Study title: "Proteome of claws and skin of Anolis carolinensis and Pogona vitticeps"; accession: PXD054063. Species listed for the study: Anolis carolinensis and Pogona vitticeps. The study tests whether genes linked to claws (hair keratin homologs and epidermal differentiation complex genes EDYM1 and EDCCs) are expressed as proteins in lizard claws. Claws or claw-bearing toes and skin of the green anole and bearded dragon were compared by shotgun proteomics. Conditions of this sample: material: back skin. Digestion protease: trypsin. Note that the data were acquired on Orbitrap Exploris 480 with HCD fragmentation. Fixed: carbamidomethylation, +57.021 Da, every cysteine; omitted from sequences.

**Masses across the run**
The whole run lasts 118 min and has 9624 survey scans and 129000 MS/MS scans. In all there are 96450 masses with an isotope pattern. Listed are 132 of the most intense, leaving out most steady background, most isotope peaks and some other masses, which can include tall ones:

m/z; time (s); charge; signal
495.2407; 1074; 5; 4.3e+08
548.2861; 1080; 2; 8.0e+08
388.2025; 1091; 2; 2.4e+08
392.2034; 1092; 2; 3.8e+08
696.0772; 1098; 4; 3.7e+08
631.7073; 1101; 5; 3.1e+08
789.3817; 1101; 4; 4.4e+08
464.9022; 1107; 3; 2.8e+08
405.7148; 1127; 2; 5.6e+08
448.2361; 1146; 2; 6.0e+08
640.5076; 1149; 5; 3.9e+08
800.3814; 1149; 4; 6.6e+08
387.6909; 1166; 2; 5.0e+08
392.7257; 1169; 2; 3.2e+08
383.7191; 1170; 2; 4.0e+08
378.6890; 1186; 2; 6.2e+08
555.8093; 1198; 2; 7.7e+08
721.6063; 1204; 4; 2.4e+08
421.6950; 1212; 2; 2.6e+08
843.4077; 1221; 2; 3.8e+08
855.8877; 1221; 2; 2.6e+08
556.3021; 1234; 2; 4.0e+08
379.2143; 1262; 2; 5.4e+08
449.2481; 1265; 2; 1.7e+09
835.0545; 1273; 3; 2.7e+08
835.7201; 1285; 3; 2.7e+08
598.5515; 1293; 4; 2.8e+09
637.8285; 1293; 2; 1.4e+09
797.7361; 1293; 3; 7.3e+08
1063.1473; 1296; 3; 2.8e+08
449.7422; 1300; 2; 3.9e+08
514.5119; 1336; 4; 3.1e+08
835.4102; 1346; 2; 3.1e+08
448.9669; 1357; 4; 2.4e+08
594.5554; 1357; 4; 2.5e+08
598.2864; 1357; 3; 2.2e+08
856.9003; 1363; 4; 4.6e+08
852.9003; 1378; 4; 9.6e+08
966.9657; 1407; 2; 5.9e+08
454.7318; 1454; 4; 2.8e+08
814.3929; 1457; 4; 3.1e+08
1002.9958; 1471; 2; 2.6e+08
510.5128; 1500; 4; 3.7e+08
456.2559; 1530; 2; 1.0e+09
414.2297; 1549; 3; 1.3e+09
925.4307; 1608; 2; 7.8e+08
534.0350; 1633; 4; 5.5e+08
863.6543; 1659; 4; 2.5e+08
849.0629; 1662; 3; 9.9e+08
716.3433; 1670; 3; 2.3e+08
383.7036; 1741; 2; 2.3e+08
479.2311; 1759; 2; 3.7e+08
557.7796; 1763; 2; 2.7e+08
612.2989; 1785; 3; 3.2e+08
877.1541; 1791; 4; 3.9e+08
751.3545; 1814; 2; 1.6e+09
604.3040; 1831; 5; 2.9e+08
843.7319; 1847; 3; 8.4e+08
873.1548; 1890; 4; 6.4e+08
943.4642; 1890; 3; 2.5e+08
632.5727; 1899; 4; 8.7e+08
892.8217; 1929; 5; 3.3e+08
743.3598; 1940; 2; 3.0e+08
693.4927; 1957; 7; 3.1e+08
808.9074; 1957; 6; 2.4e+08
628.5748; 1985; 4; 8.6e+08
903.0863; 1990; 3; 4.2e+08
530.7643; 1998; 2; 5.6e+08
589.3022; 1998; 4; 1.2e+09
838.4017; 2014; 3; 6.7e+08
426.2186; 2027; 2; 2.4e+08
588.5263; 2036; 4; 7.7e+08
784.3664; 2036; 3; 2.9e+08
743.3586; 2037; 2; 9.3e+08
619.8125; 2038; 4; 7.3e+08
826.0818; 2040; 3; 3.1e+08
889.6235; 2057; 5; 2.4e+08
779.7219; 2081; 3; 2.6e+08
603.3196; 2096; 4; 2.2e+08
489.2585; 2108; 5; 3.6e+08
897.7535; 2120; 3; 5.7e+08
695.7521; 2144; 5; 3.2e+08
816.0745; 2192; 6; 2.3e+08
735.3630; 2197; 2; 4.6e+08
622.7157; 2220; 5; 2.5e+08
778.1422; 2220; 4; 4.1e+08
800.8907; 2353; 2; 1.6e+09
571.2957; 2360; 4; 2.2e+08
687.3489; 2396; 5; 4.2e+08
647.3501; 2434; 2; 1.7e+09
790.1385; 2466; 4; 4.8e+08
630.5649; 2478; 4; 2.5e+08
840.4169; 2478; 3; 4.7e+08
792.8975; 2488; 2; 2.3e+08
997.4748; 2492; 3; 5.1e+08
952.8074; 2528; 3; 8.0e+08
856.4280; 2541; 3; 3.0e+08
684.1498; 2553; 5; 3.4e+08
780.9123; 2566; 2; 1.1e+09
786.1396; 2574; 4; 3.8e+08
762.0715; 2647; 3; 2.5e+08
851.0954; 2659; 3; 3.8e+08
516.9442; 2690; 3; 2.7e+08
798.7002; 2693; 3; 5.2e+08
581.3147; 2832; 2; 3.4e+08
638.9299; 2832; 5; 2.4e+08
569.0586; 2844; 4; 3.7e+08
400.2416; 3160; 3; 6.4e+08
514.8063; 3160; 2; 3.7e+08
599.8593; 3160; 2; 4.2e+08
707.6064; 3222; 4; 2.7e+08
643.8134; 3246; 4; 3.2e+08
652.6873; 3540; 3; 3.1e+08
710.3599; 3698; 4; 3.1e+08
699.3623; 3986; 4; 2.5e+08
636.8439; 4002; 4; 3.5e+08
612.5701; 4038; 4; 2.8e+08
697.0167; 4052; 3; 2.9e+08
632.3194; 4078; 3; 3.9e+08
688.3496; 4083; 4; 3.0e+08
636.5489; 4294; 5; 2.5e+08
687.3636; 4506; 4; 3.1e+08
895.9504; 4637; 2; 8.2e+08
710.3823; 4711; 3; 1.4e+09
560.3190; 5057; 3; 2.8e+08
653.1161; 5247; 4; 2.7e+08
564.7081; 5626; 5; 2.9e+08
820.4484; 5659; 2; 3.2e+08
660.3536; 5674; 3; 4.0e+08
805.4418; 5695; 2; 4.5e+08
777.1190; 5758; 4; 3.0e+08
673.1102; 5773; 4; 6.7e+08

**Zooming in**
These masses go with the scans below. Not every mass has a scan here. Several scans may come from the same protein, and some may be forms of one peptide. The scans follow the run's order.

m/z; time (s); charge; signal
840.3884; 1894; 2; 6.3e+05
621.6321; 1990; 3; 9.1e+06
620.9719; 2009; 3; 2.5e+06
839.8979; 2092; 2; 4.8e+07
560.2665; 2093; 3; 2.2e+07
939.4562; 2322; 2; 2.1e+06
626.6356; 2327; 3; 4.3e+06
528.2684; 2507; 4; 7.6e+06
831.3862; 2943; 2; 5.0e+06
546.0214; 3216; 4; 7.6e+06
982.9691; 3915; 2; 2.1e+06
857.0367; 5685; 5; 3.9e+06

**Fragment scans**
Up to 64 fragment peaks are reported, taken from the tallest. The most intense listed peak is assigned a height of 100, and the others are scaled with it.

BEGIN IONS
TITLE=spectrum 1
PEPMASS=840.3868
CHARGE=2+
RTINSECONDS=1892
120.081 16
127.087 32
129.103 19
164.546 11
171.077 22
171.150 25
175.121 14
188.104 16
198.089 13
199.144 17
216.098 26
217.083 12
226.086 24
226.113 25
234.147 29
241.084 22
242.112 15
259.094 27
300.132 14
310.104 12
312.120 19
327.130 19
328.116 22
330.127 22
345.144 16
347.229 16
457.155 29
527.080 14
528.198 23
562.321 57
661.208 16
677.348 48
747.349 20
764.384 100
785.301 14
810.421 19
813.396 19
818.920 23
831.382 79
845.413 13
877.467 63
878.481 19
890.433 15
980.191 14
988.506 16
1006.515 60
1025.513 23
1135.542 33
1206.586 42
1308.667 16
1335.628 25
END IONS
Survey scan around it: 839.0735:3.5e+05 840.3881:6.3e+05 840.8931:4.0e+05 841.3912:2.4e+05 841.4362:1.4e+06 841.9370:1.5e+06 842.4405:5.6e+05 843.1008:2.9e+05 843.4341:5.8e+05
Peak identities:
y2 +SK: 234.147
y3 +L: 347.229
y5 +TN: 562.321
y6 +N[+0.9840]: 677.348
y7 +S: 764.384
y8 +L: 877.467
y9 +E: 1006.515
y10 +E: 1135.542
y11 +A: 1206.586
y12 +E: 1335.628
b2 +QS: 216.098
b3 +E: 345.144
y1-18: 129.103
y7-17: 747.349
y9-18: 988.506
b2-18: 198.089
b3-18: 327.130
b3-17: 328.116
b4-17: 457.155
b5-17: 528.198
b7-18: 785.301
a2: 188.104
parent-18(2+): 831.382
int. SE: 217.083
int. EE-18: 241.084
int. EE: 259.094
Assignment: QSEEAEELSN[+0.9840]TNLSK (prob. 90%); QSEEAEELSNTN[+0.9840]LSK (prob. 5%)
Protein: Myosin-4-like (LOC110075058, A0ABM5FMB9)

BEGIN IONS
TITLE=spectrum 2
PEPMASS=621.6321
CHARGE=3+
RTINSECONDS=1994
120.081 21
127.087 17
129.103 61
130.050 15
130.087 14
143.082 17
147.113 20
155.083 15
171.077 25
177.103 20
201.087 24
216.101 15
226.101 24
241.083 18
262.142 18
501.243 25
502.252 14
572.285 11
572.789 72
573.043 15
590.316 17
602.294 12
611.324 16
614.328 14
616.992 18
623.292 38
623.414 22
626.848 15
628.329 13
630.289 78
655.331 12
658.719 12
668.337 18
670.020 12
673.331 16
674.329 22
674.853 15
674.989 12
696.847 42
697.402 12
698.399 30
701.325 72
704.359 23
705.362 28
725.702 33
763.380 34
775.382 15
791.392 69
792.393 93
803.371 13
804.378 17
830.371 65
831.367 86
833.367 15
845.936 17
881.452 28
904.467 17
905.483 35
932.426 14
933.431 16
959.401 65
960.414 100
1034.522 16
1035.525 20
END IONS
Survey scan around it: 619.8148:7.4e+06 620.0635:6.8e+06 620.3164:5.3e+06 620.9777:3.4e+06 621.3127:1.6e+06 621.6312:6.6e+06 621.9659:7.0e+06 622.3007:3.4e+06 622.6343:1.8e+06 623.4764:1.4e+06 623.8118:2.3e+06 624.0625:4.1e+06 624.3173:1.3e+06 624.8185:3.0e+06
Peak identities:
y1 +K: 147.113
y2 +S[+27.9949]: 262.142
y5 +TNL: 590.316
y6 +N: 704.359
y7 +S: 791.392
b4: 501.243
b5 +E: 630.289
b6 +A: 701.325
b7 +E: 830.371
b8 +E: 959.401
y1-18: 129.103
y1-17: 130.087
a5: 602.294
a6: 673.331
Assignment: RQSEEAEELSNTNLS[+27.9949]K (prob. 85%); other (prob. 15%)
Protein: Myosin-4-like (LOC110075058, A0ABM5FMB9)

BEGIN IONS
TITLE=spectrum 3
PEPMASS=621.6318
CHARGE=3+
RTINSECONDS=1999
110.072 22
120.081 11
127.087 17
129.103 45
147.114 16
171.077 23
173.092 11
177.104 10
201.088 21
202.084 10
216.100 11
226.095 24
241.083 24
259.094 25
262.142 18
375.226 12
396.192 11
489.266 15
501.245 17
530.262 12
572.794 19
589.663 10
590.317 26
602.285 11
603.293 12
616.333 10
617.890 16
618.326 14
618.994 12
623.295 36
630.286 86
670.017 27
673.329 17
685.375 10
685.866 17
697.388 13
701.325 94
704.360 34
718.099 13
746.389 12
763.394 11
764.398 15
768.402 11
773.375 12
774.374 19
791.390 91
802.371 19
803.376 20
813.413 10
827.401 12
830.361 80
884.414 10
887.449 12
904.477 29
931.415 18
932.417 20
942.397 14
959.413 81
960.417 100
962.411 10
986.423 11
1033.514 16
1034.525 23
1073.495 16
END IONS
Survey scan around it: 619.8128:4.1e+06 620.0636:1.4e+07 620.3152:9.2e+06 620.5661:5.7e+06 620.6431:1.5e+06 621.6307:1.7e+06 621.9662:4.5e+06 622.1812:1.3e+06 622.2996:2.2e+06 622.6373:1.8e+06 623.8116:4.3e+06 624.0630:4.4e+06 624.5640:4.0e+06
The same precursor as scan 2 and at about the same time. The peaks in common include scan 2's b6, b7, b8, y1, y2, y5, y6 and y7.
Peak identities:
y1 +K: 147.114
y2 +S[+27.9949]: 262.142
y3 +L: 375.226
y4 +N: 489.266
y5 +T: 590.317
y6 +N: 704.360
y7 +S: 791.390
y8 +L: 904.477
y9 +E: 1033.514
b4: 501.245
b5 +E: 630.286
b6 +A: 701.325
b7 +E: 830.361
b8 +E: 959.413
y1-18: 129.103
y7-18: 773.375
y7-17: 774.374
y8-17: 887.449
b8-17: 942.397
a6: 673.329
a7: 802.371
a8: 931.415
int. EA-28: 173.092
int. EA: 201.088
int. SN: 202.084
int. QS: 216.100
int. EE-18: 241.083
int. EE: 259.094
a8+i: 932.417
Assignment: RQSEEAEELSNTNLS[+27.9949]K (prob. 90%)
Protein: Myosin-4-like (LOC110075058, A0ABM5FMB9)

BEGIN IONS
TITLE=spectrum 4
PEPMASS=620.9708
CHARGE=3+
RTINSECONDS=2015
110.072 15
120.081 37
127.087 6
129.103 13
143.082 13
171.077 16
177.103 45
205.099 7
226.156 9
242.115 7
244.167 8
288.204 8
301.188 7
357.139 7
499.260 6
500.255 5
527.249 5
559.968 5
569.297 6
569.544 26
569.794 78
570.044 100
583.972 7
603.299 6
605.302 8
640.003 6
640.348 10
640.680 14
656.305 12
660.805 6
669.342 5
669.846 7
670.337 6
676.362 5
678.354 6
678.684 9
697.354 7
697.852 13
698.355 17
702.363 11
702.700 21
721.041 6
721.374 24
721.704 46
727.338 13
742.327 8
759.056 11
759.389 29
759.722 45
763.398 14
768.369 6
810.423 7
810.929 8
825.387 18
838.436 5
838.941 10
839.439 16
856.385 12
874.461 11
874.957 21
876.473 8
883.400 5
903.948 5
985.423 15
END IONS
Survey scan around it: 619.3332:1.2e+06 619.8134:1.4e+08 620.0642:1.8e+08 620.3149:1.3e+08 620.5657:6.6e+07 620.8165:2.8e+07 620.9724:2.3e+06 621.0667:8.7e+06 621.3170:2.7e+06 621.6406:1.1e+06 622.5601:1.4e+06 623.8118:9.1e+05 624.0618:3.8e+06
Peak identities:
y6: 676.362
y7 +S: 763.398
y8 +L: 876.473
y11(2+) +AEE: 603.299
b4: 527.249
b5 +E: 656.305
b6 +A: 727.338
b7 +E: 856.385
b8 +E: 985.423
y1-18: 129.103
a4: 499.260
Assignment: [+26.0157]-RQSEEAEELSNTNLSK (prob. 30%); other (prob. 70%)
Protein: Myosin-4-like (LOC110075058, A0ABM5FMB9), if the peptide is right

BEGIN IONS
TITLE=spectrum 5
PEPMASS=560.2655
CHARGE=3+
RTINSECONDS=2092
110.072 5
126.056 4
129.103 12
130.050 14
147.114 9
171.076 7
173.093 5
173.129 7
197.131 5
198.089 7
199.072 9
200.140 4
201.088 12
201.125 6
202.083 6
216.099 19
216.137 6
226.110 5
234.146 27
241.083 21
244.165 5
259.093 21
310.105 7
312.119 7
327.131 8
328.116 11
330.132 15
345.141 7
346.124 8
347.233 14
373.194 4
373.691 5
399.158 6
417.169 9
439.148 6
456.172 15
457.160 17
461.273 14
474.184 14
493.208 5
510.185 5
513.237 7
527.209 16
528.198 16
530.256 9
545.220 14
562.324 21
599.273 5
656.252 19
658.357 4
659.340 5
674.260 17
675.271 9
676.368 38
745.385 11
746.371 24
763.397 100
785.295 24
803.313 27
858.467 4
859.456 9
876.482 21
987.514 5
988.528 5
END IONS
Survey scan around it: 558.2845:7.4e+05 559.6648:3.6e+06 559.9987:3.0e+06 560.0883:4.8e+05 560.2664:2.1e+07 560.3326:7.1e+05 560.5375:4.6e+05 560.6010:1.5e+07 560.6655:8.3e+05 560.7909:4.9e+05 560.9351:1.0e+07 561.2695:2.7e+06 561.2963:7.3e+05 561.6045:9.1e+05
Relative to scan 1, the neutral mass is about 0.98 Da lighter. Shared peaks include that scan's b2, b3, y2, y3 and y5. Moved by the same mass: scan 1's y6 to 676.368, y7 to 763.397, y8 to 876.482.
Peak identities:
y1 +K: 147.114
y2 +S: 234.146
y3 +L: 347.233
y4 +N: 461.273
y5 +T: 562.324
y6 +N: 676.368
y7 +S: 763.397
y8 +L: 876.482
b2 +QS: 216.099
b3 +E: 345.141
b4 +E: 474.184
b5 +A: 545.220
b6 +E: 674.260
b7 +E: 803.313
y1-18: 129.103
y2-18: 216.137
y6-18: 658.357
y6-17: 659.340
y7-18: 745.385
y7-17: 746.371
y7-18(2+): 373.194
y7-17(2+): 373.691
y8-18: 858.467
y8-17: 859.456
y9-18: 987.514
b2-18: 198.089
b2-17: 199.072
b3-18: 327.131
b3-17: 328.116
b4-18: 456.172
b4-17: 457.160
b5-18: 527.209
b5-17: 528.198
b6-18: 656.252
b7-18: 785.295
int. EA-28: 173.093
int. LS-28: 173.129
int. EA: 201.088
int. LS: 201.125
int. SN: 202.083
int. EE-18: 241.083
int. EE: 259.093
int. EEA-18: 312.119
int. EEA: 330.132
int. SEE: 346.124
Assignment: QSEEAEELSNTNLSK (prob. 99%)
Protein: Myosin-4-like (LOC110075058, A0ABM5FMB9)

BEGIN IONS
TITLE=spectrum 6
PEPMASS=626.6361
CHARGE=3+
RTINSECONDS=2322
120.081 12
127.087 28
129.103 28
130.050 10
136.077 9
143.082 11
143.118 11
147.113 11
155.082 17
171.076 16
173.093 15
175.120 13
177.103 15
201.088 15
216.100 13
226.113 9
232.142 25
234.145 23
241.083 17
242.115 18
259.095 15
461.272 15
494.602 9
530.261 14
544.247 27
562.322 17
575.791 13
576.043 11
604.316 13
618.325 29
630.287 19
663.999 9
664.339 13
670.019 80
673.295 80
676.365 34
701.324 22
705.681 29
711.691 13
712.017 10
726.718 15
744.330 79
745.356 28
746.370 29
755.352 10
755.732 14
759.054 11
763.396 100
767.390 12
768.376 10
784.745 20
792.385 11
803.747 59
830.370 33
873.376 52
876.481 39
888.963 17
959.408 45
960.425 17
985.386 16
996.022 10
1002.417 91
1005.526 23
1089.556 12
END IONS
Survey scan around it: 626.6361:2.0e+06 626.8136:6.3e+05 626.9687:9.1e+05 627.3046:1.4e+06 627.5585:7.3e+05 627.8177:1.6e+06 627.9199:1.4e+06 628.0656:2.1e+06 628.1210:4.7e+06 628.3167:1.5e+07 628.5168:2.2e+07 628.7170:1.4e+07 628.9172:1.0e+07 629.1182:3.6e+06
Compared with scan 5, the neutral mass is about 199.11 Da heavier. Shared peaks include scan 5's y1, y2, y4, y5, y6, y7 and y8. Shifted by that mass: that scan's b3 to 544.247 (b4 here), b4 to 673.295 (b5 here), b5 to 744.330 (b6 here), b6 to 873.376 (b7 here), b7 to 1002.417 (b8 here).
Peak identities:
y1 +K: 147.113
y2 +S: 234.145
y4 +NL: 461.272
y5 +T: 562.322
y6 +N: 676.365
y7 +S: 763.396
y8 +L: 876.481
y9 +E: 1005.526
b4: 544.247
b5 +E: 673.295
b6 +A: 744.330
b7 +E: 873.376
b8 +E: 1002.417
y1-18: 129.103
y7-17: 746.370
b8-17: 985.386
int. EA-28: 173.093
int. EA: 201.088
int. QS: 216.100
int. EE-18: 241.083
int. EE: 259.095
Assignment: [+43.0058]-RQSEEAEELSNTNLSK (prob. 75%); other (prob. 25%)
Protein: Myosin-4-like (LOC110075058, A0ABM5FMB9), if the peptide is right

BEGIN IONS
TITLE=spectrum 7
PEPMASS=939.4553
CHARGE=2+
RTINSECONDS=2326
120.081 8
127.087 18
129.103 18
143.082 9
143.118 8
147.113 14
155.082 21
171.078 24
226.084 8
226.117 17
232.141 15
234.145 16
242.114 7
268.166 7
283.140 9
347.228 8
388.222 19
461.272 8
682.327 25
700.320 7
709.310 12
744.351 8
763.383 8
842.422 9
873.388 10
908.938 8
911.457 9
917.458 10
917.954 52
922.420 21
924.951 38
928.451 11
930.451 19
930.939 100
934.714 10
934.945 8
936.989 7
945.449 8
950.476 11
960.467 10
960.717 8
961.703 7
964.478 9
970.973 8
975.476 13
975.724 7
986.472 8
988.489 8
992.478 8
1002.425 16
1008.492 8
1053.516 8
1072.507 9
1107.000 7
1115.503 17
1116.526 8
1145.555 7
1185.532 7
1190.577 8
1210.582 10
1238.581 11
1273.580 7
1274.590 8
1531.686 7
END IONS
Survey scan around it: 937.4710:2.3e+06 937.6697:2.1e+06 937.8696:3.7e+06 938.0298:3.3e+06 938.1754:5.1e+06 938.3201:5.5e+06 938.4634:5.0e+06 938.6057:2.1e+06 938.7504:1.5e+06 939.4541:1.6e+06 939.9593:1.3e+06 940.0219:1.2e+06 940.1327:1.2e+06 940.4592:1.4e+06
Peak identities:
y1 +K: 147.113
y2 +S: 234.145
y3 +L: 347.228
y4 +N: 461.272
y7 +SNT: 763.383
b8: 1002.425
b9 +L: 1115.503
b12(2+) +SNT: 709.310
b13 +N: 1531.686
y1-18: 129.103
y9-17: 988.489
b12-18(2+): 700.320
parent-18(2+): 930.451
parent-17(2+): 930.939
Assignment: [+43.0058]-RQSEEAEELSNTNLSK (prob. 30%); other (prob. 70%)
Protein: Myosin-4-like (LOC110075058, A0ABM5FMB9), if the peptide is right

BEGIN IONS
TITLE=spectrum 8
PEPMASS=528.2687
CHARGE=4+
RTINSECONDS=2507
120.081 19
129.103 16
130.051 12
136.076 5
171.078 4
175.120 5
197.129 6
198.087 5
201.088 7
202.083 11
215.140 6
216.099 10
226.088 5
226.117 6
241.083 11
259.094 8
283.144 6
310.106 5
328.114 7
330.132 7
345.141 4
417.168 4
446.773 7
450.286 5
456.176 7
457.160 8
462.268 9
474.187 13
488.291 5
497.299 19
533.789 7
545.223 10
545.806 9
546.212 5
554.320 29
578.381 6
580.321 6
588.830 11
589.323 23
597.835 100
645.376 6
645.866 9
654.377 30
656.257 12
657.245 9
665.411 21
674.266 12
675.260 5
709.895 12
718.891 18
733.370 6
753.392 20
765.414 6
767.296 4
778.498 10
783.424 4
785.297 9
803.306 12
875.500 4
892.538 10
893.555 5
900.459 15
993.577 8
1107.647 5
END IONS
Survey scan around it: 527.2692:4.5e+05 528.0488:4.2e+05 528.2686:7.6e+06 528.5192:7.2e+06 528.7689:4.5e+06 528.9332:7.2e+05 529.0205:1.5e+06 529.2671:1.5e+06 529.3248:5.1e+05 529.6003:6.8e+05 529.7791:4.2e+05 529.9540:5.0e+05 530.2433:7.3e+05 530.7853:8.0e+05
Relative to scan 5, the neutral mass is about 431.27 Da heavier. Shared peaks include that scan's b2, b3, b4, b5, b6 and b7. Shifted by that mass: scan 5's y1 to 578.381 (y4 here), y2 to 665.411 (y5 here), y3 to 778.498 (y6 here), y4 to 892.538 (y7 here), y5 to 993.577 (y8 here).
Peak identities:
y3 +FRK: 450.286
y4 +K: 578.381
y5 +S: 665.411
y6 +L: 778.498
y7 +N: 892.538
y7(2+): 446.773
y8 +T: 993.577
y8(2+): 497.299
y9 +N: 1107.647
y9(2+): 554.320
y10(2+) +S: 597.835
y11(2+) +L: 654.377
y12(2+) +E: 718.891
y13(2+) +E: 783.424
b2 +QS: 216.099
b3 +E: 345.141
b4 +E: 474.187
b5 +A: 545.223
b6 +E: 674.266
b7 +E: 803.306
y1-18: 129.103
y7-17: 875.500
y8-18(2+): 488.291
y9-17(2+): 545.806
y10-18(2+): 588.830
y10-17(2+): 589.323
y11-18(2+): 645.376
y11-17(2+): 645.866
y12-18(2+): 709.895
b2-18: 198.087
b3-17: 328.114
b4-18: 456.176
b4-17: 457.160
b6-18: 656.257
b6-17: 657.245
b7-18: 785.297
int. EA: 201.088
int. SN: 202.083
int. EE-18: 241.083
int. EE: 259.094
int. EEA: 330.132
immonium F: 120.081
Assignment: QSEEAEELSNTNLSKFRK (prob. 99%)
Protein: Myosin-4-like (LOC110075058, A0ABM5FMB9)

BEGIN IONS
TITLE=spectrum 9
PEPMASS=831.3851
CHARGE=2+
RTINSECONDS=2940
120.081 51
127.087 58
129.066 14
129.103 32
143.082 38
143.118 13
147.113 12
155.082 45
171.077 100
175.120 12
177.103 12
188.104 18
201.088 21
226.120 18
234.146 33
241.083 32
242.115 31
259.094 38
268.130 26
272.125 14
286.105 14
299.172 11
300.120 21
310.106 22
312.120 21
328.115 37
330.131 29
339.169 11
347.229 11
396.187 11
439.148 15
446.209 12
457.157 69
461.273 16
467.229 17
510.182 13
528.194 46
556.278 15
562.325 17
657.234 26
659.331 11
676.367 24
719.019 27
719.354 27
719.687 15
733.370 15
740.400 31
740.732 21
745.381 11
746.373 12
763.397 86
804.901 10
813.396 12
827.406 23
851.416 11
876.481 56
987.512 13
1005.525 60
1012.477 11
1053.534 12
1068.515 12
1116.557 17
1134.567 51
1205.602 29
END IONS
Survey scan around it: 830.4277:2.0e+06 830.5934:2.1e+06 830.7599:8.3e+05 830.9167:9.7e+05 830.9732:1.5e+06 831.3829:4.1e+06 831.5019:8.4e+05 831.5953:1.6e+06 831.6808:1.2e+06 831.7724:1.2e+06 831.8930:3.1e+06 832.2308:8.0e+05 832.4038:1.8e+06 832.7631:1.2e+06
Relative to scan 5, the neutral mass is about 17.02 Da lighter. Shared peaks include that scan's y1, y2, y3, y4, y5, y6, y7 and y8. Shifted by that mass: scan 5's b3 to 328.115, b4 to 457.157, b5 to 528.194, b6 to 657.234.
Peak identities:
y1 +K: 147.113
y2 +S: 234.146
y3 +L: 347.229
y4 +N: 461.273
y5 +T: 562.325
y6 +N: 676.367
y7 +S: 763.397
y8 +L: 876.481
y9 +E: 1005.525
y10 +E: 1134.567
y11 +A: 1205.602
b3 +[-17.0265]-QSE: 328.115
b4 +E: 457.157
b5 +A: 528.194
b6 +E: 657.234
y1-18: 129.103
y6-17: 659.331
y7-18: 745.381
y7-17: 746.373
y9-18: 987.512
y10-18: 1116.557
b3-18: 310.106
b4-18: 439.148
b5-18: 510.182
a2: 171.077
a3: 300.120
int. EA: 201.088
int. EE-18: 241.083
int. EE: 259.094
int. EEA-18: 312.120
int. EEA: 330.131
Assignment: [-17.0265]-QSEEAEELSNTNLSK (prob. 98%)
Protein: Myosin-4-like (LOC110075058, A0ABM5FMB9)

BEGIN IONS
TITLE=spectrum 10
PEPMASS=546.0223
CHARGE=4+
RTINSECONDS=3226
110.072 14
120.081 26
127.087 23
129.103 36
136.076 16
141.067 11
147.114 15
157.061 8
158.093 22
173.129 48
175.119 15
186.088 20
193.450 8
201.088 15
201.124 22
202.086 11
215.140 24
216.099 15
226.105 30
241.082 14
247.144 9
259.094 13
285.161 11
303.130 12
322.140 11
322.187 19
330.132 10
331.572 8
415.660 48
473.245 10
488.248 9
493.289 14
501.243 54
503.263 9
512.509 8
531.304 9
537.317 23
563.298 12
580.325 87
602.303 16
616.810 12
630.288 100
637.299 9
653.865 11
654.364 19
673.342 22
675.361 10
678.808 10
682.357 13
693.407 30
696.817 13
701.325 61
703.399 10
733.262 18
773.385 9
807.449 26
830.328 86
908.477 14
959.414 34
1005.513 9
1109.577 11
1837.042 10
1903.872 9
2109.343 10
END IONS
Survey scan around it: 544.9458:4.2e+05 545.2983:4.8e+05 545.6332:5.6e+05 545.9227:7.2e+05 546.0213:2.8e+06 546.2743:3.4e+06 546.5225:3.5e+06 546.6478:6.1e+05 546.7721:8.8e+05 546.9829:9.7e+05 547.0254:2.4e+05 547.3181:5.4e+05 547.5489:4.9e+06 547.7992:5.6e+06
Compared with scan 2, the neutral mass is about 318.19 Da heavier. The peaks in common include that scan's b4, b5, b6 and b8. Shifted by that mass: that scan's y2 to 580.325 (y4 here), y7 to 1109.577 (y9 here).
Peak identities:
y1 +R: 175.119
y2 +F: 322.187
y3 +K[+43.0058]: 493.289
y3(2+): 247.144
y4 +S: 580.325
y5 +L: 693.407
y6 +N: 807.449
y9 +SNT: 1109.577
b4: 501.243
b5 +E: 630.288
b6 +A: 701.325
b8 +EE: 959.414
y1-17: 158.093
y4-17: 563.298
y8-17: 1005.513
y8-17(2+): 503.263
b12-18(2+): 678.808
int. LS-28: 173.129
int. EA: 201.088
int. LS: 201.124
int. QS: 216.099
int. EE-18: 241.082
int. EE: 259.094
int. SNT: 303.130
int. EEA: 330.132
immonium F: 120.081
Assignment: RQSEEAEELSNTNLSK[+43.0058]FR (prob. 90%)
Protein: Myosin-4-like (LOC110075058, A0ABM5FMB9)

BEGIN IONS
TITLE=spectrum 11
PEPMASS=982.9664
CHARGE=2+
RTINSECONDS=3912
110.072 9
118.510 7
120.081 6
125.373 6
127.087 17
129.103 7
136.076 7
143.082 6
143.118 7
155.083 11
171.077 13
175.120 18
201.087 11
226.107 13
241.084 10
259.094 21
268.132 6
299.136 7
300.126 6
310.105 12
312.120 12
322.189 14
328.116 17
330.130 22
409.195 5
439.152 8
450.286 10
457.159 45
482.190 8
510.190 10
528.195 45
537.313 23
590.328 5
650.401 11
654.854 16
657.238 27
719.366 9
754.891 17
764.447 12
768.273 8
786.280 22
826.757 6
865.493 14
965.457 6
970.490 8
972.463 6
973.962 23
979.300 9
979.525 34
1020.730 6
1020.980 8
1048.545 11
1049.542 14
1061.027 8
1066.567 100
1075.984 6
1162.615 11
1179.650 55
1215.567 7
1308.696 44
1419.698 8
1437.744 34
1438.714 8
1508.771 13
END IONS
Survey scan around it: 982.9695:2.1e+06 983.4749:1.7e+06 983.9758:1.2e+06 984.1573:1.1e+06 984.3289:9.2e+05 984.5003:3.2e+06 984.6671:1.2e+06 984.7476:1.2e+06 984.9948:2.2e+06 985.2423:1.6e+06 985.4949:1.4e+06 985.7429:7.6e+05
Compared with scan 9, this peptide measures about 303.16 Da heavier. Shared peaks include that scan's b3, b4, b5 and b6. Shifted by that mass: that scan's y1 to 450.286 (y3 here), y2 to 537.313 (y4 here), y3 to 650.401 (y5 here), y4 to 764.447 (y6 here), y5 to 865.493 (y7 here).
Peak identities:
y1 +R: 175.120
y2 +F: 322.189
y3 +K: 450.286
y4 +S: 537.313
y5 +L: 650.401
y6 +N: 764.447
y7 +T: 865.493
y8 +N: 979.525
y9 +S: 1066.567
y10 +L: 1179.650
y10(2+): 590.328
y11 +E: 1308.696
y11(2+): 654.854
y12 +E: 1437.744
y12(2+): 719.366
y13 +A: 1508.771
y13(2+): 754.891
b3 +[-17.0265]-QSE: 328.116
b4 +E: 457.159
b5 +A: 528.195
b6 +E: 657.238
b7 +E: 786.280
y9-18: 1048.545
y9-17: 1049.542
y10-17: 1162.615
b3-18: 310.105
b4-18: 439.152
b5-18: 510.190
b7-18: 768.273
a2: 171.077
parent-18(2+): 973.962
int. EA: 201.087
int. EE-18: 241.084
int. EE: 259.094
int. EEA-18: 312.120
int. EEA: 330.130
immonium F: 120.081
Assignment: [-17.0265]-QSEEAEELSNTNLSKFR (prob. 99%)
Protein: Myosin-4-like (LOC110075058, A0ABM5FMB9)

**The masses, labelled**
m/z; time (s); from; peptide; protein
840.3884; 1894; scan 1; QSEEAEELSN[+0.9840]TNLSK (site uncertain); Myosin-4-like (A0ABM5FMB9)
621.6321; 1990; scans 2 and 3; RQSEEAEELSNTNLS[+27.9949]K; Myosin-4-like (A0ABM5FMB9)
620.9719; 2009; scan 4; [+26.0157]-RQSEEAEELSNTNLSK (only a guess); Myosin-4-like (A0ABM5FMB9), if the peptide is right
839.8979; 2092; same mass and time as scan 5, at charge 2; QSEEAEELSNTNLSK; Myosin-4-like (A0ABM5FMB9)
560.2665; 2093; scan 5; QSEEAEELSNTNLSK; Myosin-4-like (A0ABM5FMB9)
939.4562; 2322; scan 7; [+43.0058]-RQSEEAEELSNTNLSK (only a guess); Myosin-4-like (A0ABM5FMB9), if the peptide is right
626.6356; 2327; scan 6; [+43.0058]-RQSEEAEELSNTNLSK (uncertain); Myosin-4-like (A0ABM5FMB9), if the peptide is right
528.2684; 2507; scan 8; QSEEAEELSNTNLSKFRK; Myosin-4-like (A0ABM5FMB9)
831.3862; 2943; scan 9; [-17.0265]-QSEEAEELSNTNLSK; Myosin-4-like (A0ABM5FMB9)
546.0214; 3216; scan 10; RQSEEAEELSNTNLSK[+43.0058]FR; Myosin-4-like (A0ABM5FMB9)
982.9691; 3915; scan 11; [-17.0265]-QSEEAEELSNTNLSKFR; Myosin-4-like (A0ABM5FMB9)
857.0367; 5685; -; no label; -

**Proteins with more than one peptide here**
- Scans 1, 2, 3, 5, 8, 9, 10 and 11: 5 peptides of Myosin-4-like (LOC110075058, A0ABM5FMB9). These scans cover residues 1881-1899 of its 1936 residues. Scans 4, 6 and 7 may belong here too.